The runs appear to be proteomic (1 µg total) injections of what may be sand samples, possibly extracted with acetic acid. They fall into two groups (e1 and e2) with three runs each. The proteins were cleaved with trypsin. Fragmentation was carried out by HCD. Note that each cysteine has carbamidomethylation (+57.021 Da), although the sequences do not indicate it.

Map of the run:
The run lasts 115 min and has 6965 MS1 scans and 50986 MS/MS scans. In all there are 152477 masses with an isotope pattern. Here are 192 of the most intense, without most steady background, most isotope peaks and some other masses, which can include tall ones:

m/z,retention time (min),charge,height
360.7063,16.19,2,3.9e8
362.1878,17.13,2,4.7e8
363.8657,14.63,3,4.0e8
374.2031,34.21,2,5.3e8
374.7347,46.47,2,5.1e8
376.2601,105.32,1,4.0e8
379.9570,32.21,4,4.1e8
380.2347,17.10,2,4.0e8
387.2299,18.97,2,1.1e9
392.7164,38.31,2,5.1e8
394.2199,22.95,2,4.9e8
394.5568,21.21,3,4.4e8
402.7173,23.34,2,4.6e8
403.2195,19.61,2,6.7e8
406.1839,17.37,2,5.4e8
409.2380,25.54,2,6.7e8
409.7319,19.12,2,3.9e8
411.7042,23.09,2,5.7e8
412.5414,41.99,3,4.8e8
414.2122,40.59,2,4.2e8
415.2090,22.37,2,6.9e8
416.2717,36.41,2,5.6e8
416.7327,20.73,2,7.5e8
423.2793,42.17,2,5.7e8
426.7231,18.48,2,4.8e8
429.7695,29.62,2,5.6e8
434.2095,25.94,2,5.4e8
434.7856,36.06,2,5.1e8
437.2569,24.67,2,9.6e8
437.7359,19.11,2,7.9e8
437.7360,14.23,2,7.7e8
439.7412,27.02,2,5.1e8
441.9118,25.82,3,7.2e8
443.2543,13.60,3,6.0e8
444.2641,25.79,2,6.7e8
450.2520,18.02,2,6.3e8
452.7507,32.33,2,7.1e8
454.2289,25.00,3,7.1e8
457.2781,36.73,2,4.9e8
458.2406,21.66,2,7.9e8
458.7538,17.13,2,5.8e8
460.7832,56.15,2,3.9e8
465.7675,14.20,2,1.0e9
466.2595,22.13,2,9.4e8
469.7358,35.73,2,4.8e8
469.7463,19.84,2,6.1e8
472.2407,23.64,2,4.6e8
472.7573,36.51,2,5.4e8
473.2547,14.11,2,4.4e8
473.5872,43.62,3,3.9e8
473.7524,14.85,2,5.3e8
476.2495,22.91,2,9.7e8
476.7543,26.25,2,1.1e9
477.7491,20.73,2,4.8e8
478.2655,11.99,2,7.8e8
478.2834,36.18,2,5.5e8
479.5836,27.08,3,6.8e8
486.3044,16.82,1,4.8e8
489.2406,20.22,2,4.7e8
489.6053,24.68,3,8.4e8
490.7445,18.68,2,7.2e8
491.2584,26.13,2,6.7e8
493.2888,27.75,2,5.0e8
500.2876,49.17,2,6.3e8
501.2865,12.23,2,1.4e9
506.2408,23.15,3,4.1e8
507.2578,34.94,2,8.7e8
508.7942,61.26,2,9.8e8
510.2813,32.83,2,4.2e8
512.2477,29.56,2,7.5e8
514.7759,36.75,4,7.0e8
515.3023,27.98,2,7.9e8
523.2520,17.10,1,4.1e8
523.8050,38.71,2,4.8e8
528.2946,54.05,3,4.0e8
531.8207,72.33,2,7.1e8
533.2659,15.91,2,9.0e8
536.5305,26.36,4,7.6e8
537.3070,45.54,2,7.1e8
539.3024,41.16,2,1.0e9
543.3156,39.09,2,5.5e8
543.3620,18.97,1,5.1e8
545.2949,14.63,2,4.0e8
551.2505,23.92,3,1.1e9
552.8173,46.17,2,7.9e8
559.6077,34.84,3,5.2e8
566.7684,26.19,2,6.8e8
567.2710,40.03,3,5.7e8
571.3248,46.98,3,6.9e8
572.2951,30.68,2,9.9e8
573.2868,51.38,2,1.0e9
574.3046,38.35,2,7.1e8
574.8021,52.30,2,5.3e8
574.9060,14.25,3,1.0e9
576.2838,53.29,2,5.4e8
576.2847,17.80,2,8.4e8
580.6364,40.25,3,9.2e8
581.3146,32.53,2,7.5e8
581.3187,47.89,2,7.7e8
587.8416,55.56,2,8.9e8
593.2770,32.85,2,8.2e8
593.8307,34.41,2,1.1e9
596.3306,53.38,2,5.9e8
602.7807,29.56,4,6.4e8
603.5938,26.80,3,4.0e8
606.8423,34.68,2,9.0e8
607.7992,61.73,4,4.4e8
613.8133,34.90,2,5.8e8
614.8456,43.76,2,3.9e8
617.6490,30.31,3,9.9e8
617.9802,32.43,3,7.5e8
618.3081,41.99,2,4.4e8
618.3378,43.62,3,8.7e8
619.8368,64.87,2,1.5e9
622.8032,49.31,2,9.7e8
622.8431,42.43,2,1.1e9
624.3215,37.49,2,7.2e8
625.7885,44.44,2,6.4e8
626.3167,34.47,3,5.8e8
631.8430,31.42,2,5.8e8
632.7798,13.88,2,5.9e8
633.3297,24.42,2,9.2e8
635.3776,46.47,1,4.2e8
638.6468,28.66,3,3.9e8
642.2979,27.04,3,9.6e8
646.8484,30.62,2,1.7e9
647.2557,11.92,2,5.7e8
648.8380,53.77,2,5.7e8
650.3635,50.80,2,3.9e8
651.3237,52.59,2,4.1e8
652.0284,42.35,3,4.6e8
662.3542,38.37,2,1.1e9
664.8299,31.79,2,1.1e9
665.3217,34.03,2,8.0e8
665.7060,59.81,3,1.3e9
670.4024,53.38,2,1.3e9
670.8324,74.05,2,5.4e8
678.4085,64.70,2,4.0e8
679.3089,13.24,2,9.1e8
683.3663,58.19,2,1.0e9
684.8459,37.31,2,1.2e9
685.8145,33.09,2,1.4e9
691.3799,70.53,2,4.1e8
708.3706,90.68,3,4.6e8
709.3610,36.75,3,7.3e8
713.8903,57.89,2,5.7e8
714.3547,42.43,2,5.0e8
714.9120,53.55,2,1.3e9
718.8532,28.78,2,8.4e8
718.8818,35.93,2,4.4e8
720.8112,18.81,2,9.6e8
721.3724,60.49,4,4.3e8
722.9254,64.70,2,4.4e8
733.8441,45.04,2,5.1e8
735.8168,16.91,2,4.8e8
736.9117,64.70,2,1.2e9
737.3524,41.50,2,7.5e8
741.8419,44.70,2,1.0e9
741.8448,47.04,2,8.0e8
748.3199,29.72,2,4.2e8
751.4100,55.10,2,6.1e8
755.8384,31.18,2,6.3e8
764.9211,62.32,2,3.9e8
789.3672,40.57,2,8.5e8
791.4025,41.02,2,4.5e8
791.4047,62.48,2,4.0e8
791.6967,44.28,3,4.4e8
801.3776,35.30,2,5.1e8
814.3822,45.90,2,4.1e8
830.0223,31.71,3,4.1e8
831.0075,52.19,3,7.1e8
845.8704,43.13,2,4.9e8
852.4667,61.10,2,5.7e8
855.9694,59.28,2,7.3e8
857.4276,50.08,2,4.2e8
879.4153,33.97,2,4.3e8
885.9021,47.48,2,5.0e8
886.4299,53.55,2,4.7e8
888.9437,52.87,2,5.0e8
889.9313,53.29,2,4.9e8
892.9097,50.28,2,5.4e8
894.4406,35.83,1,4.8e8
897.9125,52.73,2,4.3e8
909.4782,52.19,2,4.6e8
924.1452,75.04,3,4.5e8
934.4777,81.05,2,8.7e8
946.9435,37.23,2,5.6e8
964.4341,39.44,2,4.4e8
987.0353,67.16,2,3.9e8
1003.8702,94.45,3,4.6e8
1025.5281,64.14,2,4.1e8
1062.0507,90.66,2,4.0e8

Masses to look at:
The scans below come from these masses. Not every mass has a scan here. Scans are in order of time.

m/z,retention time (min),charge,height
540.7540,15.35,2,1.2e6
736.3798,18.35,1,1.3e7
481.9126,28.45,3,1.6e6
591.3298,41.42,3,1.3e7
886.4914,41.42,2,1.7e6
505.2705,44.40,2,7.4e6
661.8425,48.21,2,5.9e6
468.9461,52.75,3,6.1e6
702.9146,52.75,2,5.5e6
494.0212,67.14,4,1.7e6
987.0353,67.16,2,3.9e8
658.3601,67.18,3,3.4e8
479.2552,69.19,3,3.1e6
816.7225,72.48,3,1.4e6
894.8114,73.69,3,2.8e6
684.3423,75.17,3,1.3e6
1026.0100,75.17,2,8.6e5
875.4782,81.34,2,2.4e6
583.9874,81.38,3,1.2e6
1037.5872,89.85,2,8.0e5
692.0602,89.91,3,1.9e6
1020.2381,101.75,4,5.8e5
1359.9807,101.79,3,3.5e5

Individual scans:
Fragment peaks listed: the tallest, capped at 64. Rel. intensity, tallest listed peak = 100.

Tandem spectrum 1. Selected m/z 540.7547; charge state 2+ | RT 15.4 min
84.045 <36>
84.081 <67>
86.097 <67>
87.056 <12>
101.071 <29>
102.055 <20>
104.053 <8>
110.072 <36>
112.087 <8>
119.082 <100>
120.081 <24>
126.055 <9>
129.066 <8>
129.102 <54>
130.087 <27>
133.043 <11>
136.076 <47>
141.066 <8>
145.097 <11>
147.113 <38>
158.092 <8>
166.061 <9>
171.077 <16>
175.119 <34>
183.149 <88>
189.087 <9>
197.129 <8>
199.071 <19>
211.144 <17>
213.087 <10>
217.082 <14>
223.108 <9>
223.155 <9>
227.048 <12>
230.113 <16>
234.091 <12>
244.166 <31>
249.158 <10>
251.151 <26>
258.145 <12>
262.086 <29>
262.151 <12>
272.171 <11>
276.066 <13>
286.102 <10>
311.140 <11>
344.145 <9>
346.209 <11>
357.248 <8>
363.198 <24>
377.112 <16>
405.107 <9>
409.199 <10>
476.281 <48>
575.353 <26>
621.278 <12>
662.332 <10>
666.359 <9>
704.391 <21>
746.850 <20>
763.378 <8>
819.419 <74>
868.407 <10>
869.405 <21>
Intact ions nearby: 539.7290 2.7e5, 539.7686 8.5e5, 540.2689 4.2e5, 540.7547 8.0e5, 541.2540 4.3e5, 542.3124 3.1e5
Explained peaks:
175.119 → y_1
262.151 → y_2
363.198 → y_3
476.281 → y_4
575.353 → y_5
704.391 → y_6
819.419 → y_7
262.086 → b_2
377.112 → b_3
158.092 → y_1-17
234.091 → a_2
344.145 → DEV internal
405.107 → CDE internal
84.045 → imm. E-18
86.097 → imm. L/I
102.055 → imm. E
112.087 → imm. R-17
133.043 → imm. C(cam)
Best match: TCDEVITSR (prob. 0.99)

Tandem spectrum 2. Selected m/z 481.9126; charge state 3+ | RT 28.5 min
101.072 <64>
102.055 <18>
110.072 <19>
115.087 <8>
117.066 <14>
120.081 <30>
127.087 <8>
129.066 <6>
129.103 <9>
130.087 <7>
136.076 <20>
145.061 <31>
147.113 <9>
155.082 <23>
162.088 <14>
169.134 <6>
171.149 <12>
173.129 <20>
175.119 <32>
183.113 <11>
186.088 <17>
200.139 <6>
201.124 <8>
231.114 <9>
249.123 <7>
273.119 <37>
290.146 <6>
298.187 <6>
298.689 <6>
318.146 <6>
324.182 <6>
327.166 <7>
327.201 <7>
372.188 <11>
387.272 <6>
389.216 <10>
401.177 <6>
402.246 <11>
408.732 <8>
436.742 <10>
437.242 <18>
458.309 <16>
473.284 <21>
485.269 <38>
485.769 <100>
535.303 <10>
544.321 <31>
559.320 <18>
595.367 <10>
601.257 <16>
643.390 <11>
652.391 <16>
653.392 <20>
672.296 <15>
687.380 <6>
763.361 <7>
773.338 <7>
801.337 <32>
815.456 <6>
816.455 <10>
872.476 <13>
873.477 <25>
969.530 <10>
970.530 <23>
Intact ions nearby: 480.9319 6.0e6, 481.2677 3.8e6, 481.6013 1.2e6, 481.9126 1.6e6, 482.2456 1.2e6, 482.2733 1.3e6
Explained peaks:
175.119 → y_1
402.246 → y_3
473.284 → y_4
544.321 → y_5
643.390 → y_6
401.177 → b_3
601.257 → b_5
672.296 → b_6
801.337 → b_7
102.055 → imm. E
Best match: REDAEAEVAALNR (prob. 0.99)
Probably mixed in: SGQVVPGYGHAVLR [z=3] - b_2 145.061, b_3 273.119, b_4 372.188, y_3 387.272, y_4 458.309, y_5 595.367, y_6 652.391, y_7 815.456, y_8 872.476, y_9 969.530

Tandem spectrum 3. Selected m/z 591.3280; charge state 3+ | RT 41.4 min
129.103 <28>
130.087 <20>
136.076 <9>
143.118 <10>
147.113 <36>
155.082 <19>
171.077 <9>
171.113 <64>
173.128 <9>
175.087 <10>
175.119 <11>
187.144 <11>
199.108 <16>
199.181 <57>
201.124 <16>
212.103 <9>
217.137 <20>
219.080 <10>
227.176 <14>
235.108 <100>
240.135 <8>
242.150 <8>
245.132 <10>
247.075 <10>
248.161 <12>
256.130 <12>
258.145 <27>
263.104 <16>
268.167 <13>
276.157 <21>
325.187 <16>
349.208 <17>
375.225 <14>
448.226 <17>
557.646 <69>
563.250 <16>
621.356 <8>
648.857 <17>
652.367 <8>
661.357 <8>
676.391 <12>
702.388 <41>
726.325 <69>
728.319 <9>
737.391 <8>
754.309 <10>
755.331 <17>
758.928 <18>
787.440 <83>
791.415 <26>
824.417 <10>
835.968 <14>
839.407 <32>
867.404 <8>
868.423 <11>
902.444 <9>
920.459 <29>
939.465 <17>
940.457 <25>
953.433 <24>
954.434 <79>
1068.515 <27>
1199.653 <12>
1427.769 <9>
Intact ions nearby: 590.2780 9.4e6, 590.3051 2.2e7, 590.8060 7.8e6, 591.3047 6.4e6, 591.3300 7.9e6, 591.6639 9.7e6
Explained peaks:
147.113 → y_1
276.157 → y_2
375.225 → y_3
737.391 → y_6
702.388 → y_12^2
758.928 → y_13^2
787.440 → y_14^2
835.968 → y_15^2
557.646 → y_15^3
199.108 → b_2
256.130 → b_3
129.103 → y_1-18
130.087 → y_1-17
258.145 → y_2-18
171.113 → a_2
268.167 → PGL internal
Best match: TPGLTNVRPVSFQVEK (prob. 0.99)

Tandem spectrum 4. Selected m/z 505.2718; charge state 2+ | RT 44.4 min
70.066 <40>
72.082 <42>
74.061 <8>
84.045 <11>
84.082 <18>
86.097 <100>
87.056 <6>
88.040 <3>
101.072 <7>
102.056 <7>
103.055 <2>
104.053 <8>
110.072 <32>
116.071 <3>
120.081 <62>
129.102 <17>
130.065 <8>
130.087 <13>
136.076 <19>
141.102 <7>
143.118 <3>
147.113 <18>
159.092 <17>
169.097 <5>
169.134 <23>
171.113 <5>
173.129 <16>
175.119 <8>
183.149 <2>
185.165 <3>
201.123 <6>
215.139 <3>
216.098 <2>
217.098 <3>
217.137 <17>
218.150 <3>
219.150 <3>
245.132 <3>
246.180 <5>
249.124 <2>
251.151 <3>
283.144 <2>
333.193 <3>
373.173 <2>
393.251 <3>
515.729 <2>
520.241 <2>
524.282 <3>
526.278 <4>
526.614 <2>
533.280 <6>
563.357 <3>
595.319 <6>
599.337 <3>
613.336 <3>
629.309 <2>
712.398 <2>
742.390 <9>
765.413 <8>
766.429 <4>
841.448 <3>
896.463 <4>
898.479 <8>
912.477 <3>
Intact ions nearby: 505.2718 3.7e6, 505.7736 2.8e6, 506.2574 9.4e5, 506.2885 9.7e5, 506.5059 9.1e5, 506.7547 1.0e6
Explained peaks:
147.113 → y_1
246.180 → y_2
393.251 → y_3
563.357 → y_5
765.413 → y_7
896.463 → y_8
245.132 → b_2
129.102 → y_1-18
130.087 → y_1-17
217.137 → a_2
143.118 → GL-28 internal
171.113 → GL internal
373.173 → SDGL internal
72.082 → imm. V
84.082 → imm. K-17
86.097 → imm. L/I
88.040 → imm. D
104.053 → imm. M
120.081 → imm. F
Best match: LMSDGLFVK (prob. 0.70); or none of these (prob. 0.30)

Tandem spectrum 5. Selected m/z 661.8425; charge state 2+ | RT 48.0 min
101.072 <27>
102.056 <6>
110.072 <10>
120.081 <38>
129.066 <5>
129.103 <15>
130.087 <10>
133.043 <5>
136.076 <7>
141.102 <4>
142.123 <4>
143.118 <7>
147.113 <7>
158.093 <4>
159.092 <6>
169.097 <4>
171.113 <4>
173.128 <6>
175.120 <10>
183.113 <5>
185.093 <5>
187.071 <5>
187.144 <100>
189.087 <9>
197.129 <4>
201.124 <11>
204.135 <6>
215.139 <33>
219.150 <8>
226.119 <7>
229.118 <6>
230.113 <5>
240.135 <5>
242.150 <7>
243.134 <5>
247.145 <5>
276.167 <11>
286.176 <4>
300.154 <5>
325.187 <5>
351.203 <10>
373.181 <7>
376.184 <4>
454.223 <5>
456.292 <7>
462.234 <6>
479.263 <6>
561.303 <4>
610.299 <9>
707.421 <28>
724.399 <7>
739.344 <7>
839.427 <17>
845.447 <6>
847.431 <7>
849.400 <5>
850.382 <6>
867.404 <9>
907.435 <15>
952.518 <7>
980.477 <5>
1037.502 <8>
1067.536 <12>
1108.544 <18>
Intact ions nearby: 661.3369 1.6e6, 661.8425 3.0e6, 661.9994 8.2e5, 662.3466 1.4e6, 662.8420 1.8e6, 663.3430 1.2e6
Explained peaks:
147.113 → y_1
204.135 → y_2
351.203 → y_3
479.263 → y_4
610.299 → y_5
739.344 → y_6
867.404 → y_7
1037.502 → y_9
1108.544 → y_10
215.139 → b_2
286.176 → b_3
129.103 → y_1-18
130.087 → y_1-17
462.234 → y_4-17
849.400 → y_7-18
850.382 → y_7-17
197.129 → b_2-18
325.187 → b_4-18
187.144 → a_2
129.066 → AG internal
143.118 → GL-28 internal
171.113 → GL internal
242.150 → LQ internal
101.072 → imm. Q
102.056 → imm. E
120.081 → imm. F
Best match: TIAGLQEMQFGK (prob. 0.99)

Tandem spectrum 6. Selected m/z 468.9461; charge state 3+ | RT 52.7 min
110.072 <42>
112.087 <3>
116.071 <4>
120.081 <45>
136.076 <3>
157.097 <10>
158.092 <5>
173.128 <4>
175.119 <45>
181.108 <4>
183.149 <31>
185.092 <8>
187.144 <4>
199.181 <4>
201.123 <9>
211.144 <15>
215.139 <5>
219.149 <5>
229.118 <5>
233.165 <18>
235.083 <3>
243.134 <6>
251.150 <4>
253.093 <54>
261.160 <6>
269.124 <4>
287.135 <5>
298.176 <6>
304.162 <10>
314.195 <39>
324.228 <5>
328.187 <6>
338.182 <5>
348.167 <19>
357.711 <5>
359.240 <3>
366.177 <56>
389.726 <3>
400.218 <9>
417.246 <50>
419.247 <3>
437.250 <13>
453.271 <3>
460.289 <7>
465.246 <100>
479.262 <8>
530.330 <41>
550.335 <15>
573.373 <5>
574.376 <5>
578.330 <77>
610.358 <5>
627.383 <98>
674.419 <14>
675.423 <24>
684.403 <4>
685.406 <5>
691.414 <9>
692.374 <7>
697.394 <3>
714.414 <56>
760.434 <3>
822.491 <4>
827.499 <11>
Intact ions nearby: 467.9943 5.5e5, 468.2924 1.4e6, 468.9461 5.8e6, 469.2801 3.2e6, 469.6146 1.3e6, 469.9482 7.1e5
Explained peaks:
175.119 → y_1
304.162 → y_2
417.246 → y_3
530.330 → y_4
627.383 → y_5
314.195 → y_5^2
714.414 → y_6
357.711 → y_6^2
827.499 → y_7
253.093 → b_2
366.177 → b_3
465.246 → b_4
578.330 → b_5
691.414 → b_6
389.726 → b_7^2
158.092 → y_1-17
287.135 → y_2-17
400.218 → y_3-17
610.358 → y_5-17
697.394 → y_6-17
235.083 → b_2-18
348.167 → b_3-18
760.434 → b_7-18
338.182 → a_3
437.250 → a_4
550.335 → a_5
157.097 → SP-28 internal
173.128 → IS-28 internal
183.149 → PI-28 internal
185.092 → SP internal
201.123 → IS internal
211.144 → PI internal
215.139 → LE-28 internal
229.118 → DI internal
243.134 → LE internal
298.176 → ISP internal
324.228 → PIL internal
328.187 → DIV internal
453.271 → PILE internal
110.072 → imm. H
112.087 → imm. R-17
Best match: HDIVIISPILER (prob. 0.99)

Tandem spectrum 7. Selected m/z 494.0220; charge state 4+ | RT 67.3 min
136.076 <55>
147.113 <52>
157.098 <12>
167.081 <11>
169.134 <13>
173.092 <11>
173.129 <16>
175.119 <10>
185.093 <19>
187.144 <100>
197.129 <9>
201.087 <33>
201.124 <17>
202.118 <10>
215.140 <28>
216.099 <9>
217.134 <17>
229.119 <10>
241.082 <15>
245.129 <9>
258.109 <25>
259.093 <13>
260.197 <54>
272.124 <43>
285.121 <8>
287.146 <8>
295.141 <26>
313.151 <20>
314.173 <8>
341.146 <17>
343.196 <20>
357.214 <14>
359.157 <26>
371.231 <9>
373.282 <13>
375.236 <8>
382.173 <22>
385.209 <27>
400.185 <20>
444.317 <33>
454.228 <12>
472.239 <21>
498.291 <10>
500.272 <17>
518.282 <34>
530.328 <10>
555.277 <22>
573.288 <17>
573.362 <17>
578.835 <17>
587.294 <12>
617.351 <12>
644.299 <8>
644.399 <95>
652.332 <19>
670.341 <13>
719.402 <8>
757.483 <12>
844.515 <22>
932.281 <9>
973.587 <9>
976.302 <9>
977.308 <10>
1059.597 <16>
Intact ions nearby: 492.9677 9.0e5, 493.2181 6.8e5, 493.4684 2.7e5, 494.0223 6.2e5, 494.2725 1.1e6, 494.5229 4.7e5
Explained peaks:
147.113 → y_1
260.197 → y_2
373.282 → y_3
187.144 → y_3^2
444.317 → y_4
573.362 → y_5
644.399 → y_6
757.483 → y_7
844.515 → y_8
1059.597 → y_10
578.835 → y_11^2
215.140 → b_2
343.196 → b_3
472.239 → b_4
573.288 → b_5
670.341 → b_6
197.129 → b_2-18
454.228 → b_4-18
555.277 → b_5-18
652.332 → b_6-18
157.098 → PS-28 internal
167.081 → PS-18 internal
173.092 → AE-28 internal
173.129 → SI-28 internal
185.093 → PS internal
201.087 → AE internal
201.124 → SI internal
216.099 → SQ internal
217.134 → PF-28 internal
245.129 → PF internal
258.109 → QE internal
272.124 → AEA internal
295.141 → PSQ-18 internal
313.151 → PSQ internal
314.173 → IAE internal
341.146 → QET-18 internal
359.157 → QET internal
385.209 → IAEA internal
400.185 → PSQS internal
Best match: TIQETPFPSQSIAEALIK (prob. 0.99)

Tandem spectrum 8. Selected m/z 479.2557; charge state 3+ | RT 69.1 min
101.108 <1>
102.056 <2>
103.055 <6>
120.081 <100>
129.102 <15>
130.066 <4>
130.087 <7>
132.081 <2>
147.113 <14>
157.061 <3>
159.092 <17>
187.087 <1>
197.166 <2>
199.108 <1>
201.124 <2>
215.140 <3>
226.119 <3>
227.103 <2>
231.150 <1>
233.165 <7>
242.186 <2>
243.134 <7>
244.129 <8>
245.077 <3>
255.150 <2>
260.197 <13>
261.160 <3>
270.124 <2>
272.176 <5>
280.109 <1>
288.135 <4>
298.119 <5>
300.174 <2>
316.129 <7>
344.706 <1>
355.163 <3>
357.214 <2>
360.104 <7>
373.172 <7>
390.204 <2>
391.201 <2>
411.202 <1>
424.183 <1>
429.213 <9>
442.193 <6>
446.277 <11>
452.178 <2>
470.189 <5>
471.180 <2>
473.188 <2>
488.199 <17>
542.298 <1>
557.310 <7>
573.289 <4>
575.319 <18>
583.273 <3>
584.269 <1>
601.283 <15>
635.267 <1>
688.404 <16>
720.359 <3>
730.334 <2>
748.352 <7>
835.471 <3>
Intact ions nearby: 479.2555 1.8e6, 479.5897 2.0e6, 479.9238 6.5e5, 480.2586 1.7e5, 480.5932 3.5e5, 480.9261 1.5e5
Explained peaks:
147.113 → y_1
260.197 → y_2
446.277 → y_3
575.319 → y_4
688.404 → y_5
344.706 → y_5^2
835.471 → y_6
244.129 → b_2
373.172 → b_3
187.087 → b_3^2
488.199 → b_4
601.283 → b_5
748.352 → b_6
129.102 → y_1-18
130.087 → y_1-17
242.186 → y_2-18
557.310 → y_4-18
226.119 → b_2-18
227.103 → b_2-17
355.163 → b_3-18
470.189 → b_4-18
583.273 → b_5-18
730.334 → b_6-18
101.108 → a_1
573.289 → a_5
720.359 → a_6
215.140 → IE-28 internal
233.165 → LF-28 internal
243.134 → IE internal
245.077 → DE internal
261.160 → LF internal
288.135 → EW-28 internal
298.119 → EW-18 internal
316.129 → EW internal
360.104 → DED internal
390.204 → FIE internal
411.202 → IEW-18 internal
429.213 → IEW internal
473.188 → DEDL internal
542.298 → IEWL internal
102.056 → imm. E
120.081 → imm. F
159.092 → imm. W
Best match: KDEDLFIEWLK (prob. 0.99)

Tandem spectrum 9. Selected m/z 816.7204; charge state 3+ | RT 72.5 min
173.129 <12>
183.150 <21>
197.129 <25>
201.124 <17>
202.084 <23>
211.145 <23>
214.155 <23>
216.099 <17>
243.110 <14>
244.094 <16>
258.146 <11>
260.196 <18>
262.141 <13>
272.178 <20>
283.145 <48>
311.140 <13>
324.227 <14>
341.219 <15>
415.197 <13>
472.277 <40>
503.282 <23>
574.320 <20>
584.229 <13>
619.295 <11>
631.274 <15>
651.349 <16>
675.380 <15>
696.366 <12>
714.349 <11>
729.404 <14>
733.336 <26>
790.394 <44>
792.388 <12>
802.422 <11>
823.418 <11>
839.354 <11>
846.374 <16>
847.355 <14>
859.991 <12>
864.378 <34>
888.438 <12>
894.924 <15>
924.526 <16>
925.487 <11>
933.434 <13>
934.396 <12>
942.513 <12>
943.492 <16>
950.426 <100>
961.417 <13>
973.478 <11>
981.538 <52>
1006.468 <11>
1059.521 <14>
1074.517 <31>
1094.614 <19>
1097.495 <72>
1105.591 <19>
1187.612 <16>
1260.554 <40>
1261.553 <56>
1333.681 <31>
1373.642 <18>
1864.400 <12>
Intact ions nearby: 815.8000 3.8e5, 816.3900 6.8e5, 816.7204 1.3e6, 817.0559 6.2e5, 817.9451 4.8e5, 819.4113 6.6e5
Explained peaks:
260.196 → y_2
503.282 → y_4
574.320 → y_5
790.394 → y_7
950.426 → y_8
1097.495 → y_9
1260.554 → y_10
1373.642 → y_11
792.388 → y_13^2
201.124 → b_2
733.336 → b_7
864.378 → b_8
961.417 → b_9
1074.517 → b_10
1187.612 → b_11
846.374 → b_8-18
847.355 → b_8-17
173.129 → a_2
933.434 → a_9
324.227 → PLI internal
1261.553 → y_10 M+1
Best match: LSQSTTDMPLIYFCDTANEIK via the M+1 peak (prob. 0.99)

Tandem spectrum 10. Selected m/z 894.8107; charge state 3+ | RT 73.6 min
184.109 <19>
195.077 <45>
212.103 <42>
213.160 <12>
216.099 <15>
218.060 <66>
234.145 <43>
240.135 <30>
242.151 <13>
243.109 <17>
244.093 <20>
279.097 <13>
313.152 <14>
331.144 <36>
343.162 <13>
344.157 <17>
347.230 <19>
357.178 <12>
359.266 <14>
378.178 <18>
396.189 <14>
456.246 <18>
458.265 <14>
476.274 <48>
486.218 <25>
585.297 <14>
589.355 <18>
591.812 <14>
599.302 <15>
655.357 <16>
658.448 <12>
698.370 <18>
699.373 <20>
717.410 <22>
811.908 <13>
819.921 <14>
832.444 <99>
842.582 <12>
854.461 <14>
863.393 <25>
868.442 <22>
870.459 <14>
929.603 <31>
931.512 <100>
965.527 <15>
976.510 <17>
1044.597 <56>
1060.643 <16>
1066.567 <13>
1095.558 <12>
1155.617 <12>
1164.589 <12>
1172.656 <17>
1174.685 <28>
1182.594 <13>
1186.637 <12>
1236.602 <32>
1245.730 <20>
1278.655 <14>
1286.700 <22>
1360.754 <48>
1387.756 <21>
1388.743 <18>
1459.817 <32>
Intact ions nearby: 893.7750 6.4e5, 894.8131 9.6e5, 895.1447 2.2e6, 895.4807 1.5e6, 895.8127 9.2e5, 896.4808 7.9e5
Explained peaks:
234.145 → y_2
347.230 → y_3
476.274 → y_4
589.355 → y_5
717.410 → y_6
832.444 → y_7
931.512 → y_8
1044.597 → y_9
1172.656 → y_10
1286.700 → y_11
1387.756 → y_12
212.103 → b_2
313.152 → b_3
868.442 → b_8
1095.558 → b_10
1182.594 → b_11
819.921 → b_15^2
458.265 → y_4-18
1155.617 → y_10-17
195.077 → b_2-17
396.189 → b_4-18
1164.589 → b_11-18
1278.655 → b_12-17
184.109 → a_2
213.160 → LV internal
216.099 → QS internal
242.151 → QL internal
243.109 → NQ internal
244.093 → DQ internal
343.162 → VDQ internal
344.157 → TNQ internal
357.178 → DQI internal
456.246 → QLVD internal
486.218 → DQIE internal
Best match: NPTTGLFHVQSLTNQLVDQIEISK (prob. 0.99)
Probably mixed in: GCIVDANMSALSLVIVK [z=2] - b_2 218.060, b_3 331.144, y_3 359.266, y_6 658.448, y_9 929.603, y_10 1060.643, y_11 1174.685, y_12 1245.730, y_13 1360.754, y_14 1459.817

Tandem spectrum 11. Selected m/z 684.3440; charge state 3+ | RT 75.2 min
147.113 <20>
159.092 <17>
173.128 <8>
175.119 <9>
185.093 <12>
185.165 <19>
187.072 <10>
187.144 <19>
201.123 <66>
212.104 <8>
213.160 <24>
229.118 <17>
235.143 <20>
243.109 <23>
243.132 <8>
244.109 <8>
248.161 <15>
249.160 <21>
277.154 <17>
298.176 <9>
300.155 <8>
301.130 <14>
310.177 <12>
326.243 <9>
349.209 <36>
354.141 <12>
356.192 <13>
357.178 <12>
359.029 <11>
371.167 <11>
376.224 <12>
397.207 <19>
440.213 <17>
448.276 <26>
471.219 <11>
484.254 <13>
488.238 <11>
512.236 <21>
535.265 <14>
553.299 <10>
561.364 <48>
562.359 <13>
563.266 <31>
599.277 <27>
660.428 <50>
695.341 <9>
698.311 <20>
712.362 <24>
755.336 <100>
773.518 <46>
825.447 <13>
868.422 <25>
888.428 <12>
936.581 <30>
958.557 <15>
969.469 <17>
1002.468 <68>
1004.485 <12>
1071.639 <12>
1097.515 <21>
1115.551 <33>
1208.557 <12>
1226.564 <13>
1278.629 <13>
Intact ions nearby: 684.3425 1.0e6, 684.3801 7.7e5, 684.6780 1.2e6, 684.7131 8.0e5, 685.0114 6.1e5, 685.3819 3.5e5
Explained peaks:
147.113 → y_1
310.177 → y_2
397.207 → y_3
512.236 → y_4
698.311 → y_5
755.336 → y_6
868.422 → y_7
969.469 → y_8
1097.515 → y_10
1226.564 → y_11
229.118 → b_2
357.178 → b_3
471.219 → b_4
599.277 → b_5
712.362 → b_6
825.447 → b_7
1208.557 → y_11-18
695.341 → b_6-17
201.123 → a_2
300.155 → IEG internal
356.192 → IQN internal
371.167 → QNQ internal
484.254 → IQNQ internal
159.092 → imm. W
Best match: DIQNQLIEGATLGWDSYK (prob. 0.99)
Probably mixed in: YVYHPLDNIYLVLVTTK [z=3] - y_2 248.161, y_3 349.209, y_4 448.276, y_5 561.364, y_6 660.428, y_7 773.518, b_7 888.428, y_8 936.581, b_8 1002.468, b_9 1115.551

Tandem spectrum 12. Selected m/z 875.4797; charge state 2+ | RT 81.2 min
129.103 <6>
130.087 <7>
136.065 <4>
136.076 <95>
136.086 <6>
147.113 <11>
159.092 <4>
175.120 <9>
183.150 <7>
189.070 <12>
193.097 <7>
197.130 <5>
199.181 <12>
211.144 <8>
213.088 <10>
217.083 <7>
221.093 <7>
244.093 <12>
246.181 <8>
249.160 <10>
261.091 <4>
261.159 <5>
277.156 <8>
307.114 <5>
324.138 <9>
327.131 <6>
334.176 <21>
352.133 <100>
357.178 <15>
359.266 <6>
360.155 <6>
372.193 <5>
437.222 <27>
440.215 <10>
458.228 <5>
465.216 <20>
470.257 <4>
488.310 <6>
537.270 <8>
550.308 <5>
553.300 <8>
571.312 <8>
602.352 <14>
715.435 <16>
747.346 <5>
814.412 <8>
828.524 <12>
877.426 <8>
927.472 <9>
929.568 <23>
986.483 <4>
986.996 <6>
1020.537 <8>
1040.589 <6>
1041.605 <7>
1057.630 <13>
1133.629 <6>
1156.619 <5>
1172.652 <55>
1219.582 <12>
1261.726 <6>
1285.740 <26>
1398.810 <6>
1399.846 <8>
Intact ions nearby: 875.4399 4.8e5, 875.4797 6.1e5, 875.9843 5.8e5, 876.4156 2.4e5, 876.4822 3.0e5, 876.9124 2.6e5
Explained peaks:
147.113 → y_1
246.181 → y_2
359.266 → y_3
488.310 → y_4
602.352 → y_5
715.435 → y_6
828.524 → y_7
929.568 → y_8
1057.630 → y_9
1172.652 → y_10
1285.740 → y_11
1398.810 → y_12
189.070 → b_2
352.133 → b_3
465.216 → b_4
129.103 → y_1-18
130.087 → y_1-17
324.138 → a_3
437.222 → a_4
193.097 → GY-28 internal
221.093 → GY internal
244.093 → DQ internal
249.160 → YL-28 internal
277.156 → YL internal
334.176 → GYL internal
357.178 → IDQ internal
458.228 → IDQT internal
136.076 → imm. Y
Best match: MGYLIDQTILNELVK (prob. 0.99)

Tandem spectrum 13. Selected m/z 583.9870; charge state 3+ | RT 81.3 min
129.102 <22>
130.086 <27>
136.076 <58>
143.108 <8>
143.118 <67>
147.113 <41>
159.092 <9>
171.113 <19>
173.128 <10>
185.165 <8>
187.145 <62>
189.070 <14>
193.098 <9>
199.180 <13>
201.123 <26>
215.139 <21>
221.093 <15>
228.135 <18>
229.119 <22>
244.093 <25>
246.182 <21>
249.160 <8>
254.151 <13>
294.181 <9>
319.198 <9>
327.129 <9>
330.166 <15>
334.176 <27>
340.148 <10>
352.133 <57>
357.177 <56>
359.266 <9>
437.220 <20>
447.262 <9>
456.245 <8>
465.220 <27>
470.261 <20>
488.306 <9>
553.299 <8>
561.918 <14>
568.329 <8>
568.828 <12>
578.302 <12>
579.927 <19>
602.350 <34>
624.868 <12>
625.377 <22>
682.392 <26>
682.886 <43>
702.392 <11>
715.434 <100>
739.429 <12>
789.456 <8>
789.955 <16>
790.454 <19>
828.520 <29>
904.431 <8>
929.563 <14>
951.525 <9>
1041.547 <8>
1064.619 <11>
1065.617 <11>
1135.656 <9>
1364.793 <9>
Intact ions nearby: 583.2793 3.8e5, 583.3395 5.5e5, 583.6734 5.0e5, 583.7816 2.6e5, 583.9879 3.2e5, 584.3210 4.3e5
Same neutral mass as scan 12, at another charge and at about the same time. The peaks in common include scan 12's y_1, y_2, y_3, y_4, y_5, y_6, y_7 and y_8.
Explained peaks:
147.113 → y_1
246.182 → y_2
359.266 → y_3
488.306 → y_4
602.350 → y_5
715.434 → y_6
828.520 → y_7
929.563 → y_8
189.070 → b_2
352.133 → b_3
465.220 → b_4
578.302 → b_5
129.102 → y_1-18
130.086 → y_1-17
904.431 → b_8-18
437.220 → a_4
334.176 → GYL internal
357.177 → IDQ internal
447.262 → GYLI internal
456.245 → NELV internal
470.261 → LIDQ internal
136.076 → imm. Y
Best match: MGYLIDQTILNELVK (prob. 0.99)

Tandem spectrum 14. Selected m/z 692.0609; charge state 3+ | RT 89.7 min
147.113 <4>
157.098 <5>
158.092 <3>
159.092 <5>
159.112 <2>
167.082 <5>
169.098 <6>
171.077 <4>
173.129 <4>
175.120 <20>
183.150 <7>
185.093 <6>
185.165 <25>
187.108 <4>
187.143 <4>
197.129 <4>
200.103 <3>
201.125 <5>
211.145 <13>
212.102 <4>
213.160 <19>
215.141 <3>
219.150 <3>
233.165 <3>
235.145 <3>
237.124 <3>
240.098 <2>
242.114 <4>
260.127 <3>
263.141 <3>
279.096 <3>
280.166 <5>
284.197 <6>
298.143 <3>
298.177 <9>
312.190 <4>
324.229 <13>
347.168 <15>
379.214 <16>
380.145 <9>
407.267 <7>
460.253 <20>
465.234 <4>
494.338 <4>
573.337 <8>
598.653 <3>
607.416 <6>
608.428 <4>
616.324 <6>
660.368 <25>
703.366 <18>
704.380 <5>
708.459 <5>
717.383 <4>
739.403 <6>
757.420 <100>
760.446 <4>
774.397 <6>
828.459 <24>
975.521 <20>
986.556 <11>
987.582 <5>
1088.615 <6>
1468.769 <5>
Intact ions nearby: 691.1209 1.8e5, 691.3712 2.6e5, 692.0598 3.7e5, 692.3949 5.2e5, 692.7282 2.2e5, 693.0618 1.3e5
Explained peaks:
175.120 → y_1
347.168 → y_3
460.253 → y_4
573.337 → y_5
660.368 → y_6
757.420 → y_7
379.214 → y_7^2
828.459 → y_8
975.521 → y_9
1088.615 → y_10
213.160 → b_2
284.197 → b_3
494.338 → b_5
607.416 → b_6
986.556 → b_9
158.092 → y_1-17
739.403 → y_7-18
185.165 → a_2
157.098 → PS-28 internal
167.082 → PS-18 internal
169.098 → AP internal
173.129 → SI-28 internal
183.150 → PL-28 internal
185.093 → PS internal
187.143 → LT-28 internal
197.129 → LT-18 internal
201.125 → SI internal
211.145 → PL internal
215.141 → LT internal
279.096 → YD internal
280.166 → PSI-18 internal
298.177 → PSI internal
324.229 → PLL internal
380.145 → TYD internal
703.366 → PLLTYD internal
Best match: LVAPLLTYDLFAPSIIGDR (prob. 0.99)

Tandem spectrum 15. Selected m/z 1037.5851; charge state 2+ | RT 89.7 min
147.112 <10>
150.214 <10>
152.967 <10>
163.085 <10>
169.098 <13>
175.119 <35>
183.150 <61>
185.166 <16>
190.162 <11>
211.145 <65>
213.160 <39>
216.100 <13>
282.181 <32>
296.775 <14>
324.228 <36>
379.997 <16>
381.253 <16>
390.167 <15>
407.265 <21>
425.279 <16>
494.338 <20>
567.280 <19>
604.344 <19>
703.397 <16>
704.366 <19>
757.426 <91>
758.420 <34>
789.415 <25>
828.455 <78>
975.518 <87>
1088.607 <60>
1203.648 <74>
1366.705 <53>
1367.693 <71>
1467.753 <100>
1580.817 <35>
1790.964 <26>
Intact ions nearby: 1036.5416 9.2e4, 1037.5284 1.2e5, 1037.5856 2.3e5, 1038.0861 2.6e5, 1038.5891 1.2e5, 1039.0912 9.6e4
The same neutral mass as scan 14, at another charge and at about the same time. The peaks in common include that scan's b_2, b_5, y_1, y_7, y_8, y_9 and y_10.
Explained peaks:
175.119 → y_1
757.426 → y_7
828.455 → y_8
975.518 → y_9
1088.607 → y_10
1203.648 → y_11
1366.705 → y_12
1467.753 → y_13
1580.817 → y_14
1790.964 → y_16
213.160 → b_2
381.253 → b_4
494.338 → b_5
185.166 → a_2
169.098 → AP internal
183.150 → PL-28 internal
211.145 → PL internal
282.181 → APL internal
324.228 → PLL internal
425.279 → PLLT internal
Best match: LVAPLLTYDLFAPSIIGDR (prob. 0.99)

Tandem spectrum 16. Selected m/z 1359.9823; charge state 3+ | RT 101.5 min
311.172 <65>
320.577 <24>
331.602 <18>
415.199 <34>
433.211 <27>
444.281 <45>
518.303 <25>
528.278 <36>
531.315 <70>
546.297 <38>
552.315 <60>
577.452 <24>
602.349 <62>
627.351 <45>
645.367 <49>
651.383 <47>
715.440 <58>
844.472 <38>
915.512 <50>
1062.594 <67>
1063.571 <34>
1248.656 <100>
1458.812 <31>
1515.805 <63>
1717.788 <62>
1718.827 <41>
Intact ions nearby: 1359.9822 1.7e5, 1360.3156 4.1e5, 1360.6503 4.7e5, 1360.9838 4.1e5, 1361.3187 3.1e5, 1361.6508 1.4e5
Explained peaks:
444.281 → y_4
531.315 → y_5
602.349 → y_6
715.440 → y_7
844.472 → y_8
915.512 → y_9
1062.594 → y_10
1248.656 → y_12
1458.812 → y_14
1515.805 → y_15
433.211 → b_4
546.297 → b_5
645.367 → b_6
415.199 → b_4-18
528.278 → b_5-18
627.351 → b_6-18
518.303 → a_5
311.172 → VPN internal
552.315 → PNVLQ internal
651.383 → PNVLQV internal
Best match: LMTSLVPNVLQVCNETSDEDDSDGPLGEFAELASSLPK (prob. 0.90)

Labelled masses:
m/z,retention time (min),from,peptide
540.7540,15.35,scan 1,TCDEVITSR
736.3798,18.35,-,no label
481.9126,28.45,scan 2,REDAEAEVAALNR
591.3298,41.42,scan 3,TPGLTNVRPVSFQVEK
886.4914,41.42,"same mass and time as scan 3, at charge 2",TPGLTNVRPVSFQVEK
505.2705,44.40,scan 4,LMSDGLFVK (uncertain)
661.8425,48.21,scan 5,TIAGLQEMQFGK
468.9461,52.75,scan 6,HDIVIISPILER
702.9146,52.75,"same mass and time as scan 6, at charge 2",HDIVIISPILER
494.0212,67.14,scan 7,TIQETPFPSQSIAEALIK
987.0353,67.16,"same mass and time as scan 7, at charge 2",TIQETPFPSQSIAEALIK
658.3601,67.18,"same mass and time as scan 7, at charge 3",TIQETPFPSQSIAEALIK
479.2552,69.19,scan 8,KDEDLFIEWLK
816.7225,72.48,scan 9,LSQSTTDMPLIYFCDTANEIK via the M+1 peak
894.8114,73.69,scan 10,NPTTGLFHVQSLTNQLVDQIEISK
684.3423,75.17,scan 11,DIQNQLIEGATLGWDSYK
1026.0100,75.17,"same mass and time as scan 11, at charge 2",DIQNQLIEGATLGWDSYK
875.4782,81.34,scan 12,MGYLIDQTILNELVK
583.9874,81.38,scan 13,MGYLIDQTILNELVK
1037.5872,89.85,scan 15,LVAPLLTYDLFAPSIIGDR
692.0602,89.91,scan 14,LVAPLLTYDLFAPSIIGDR
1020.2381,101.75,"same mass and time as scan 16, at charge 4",LMTSLVPNVLQVCNETSDEDDSDGPLGEFAELASSLPK
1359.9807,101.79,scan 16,LMTSLVPNVLQVCNETSDEDDSDGPLGEFAELASSLPK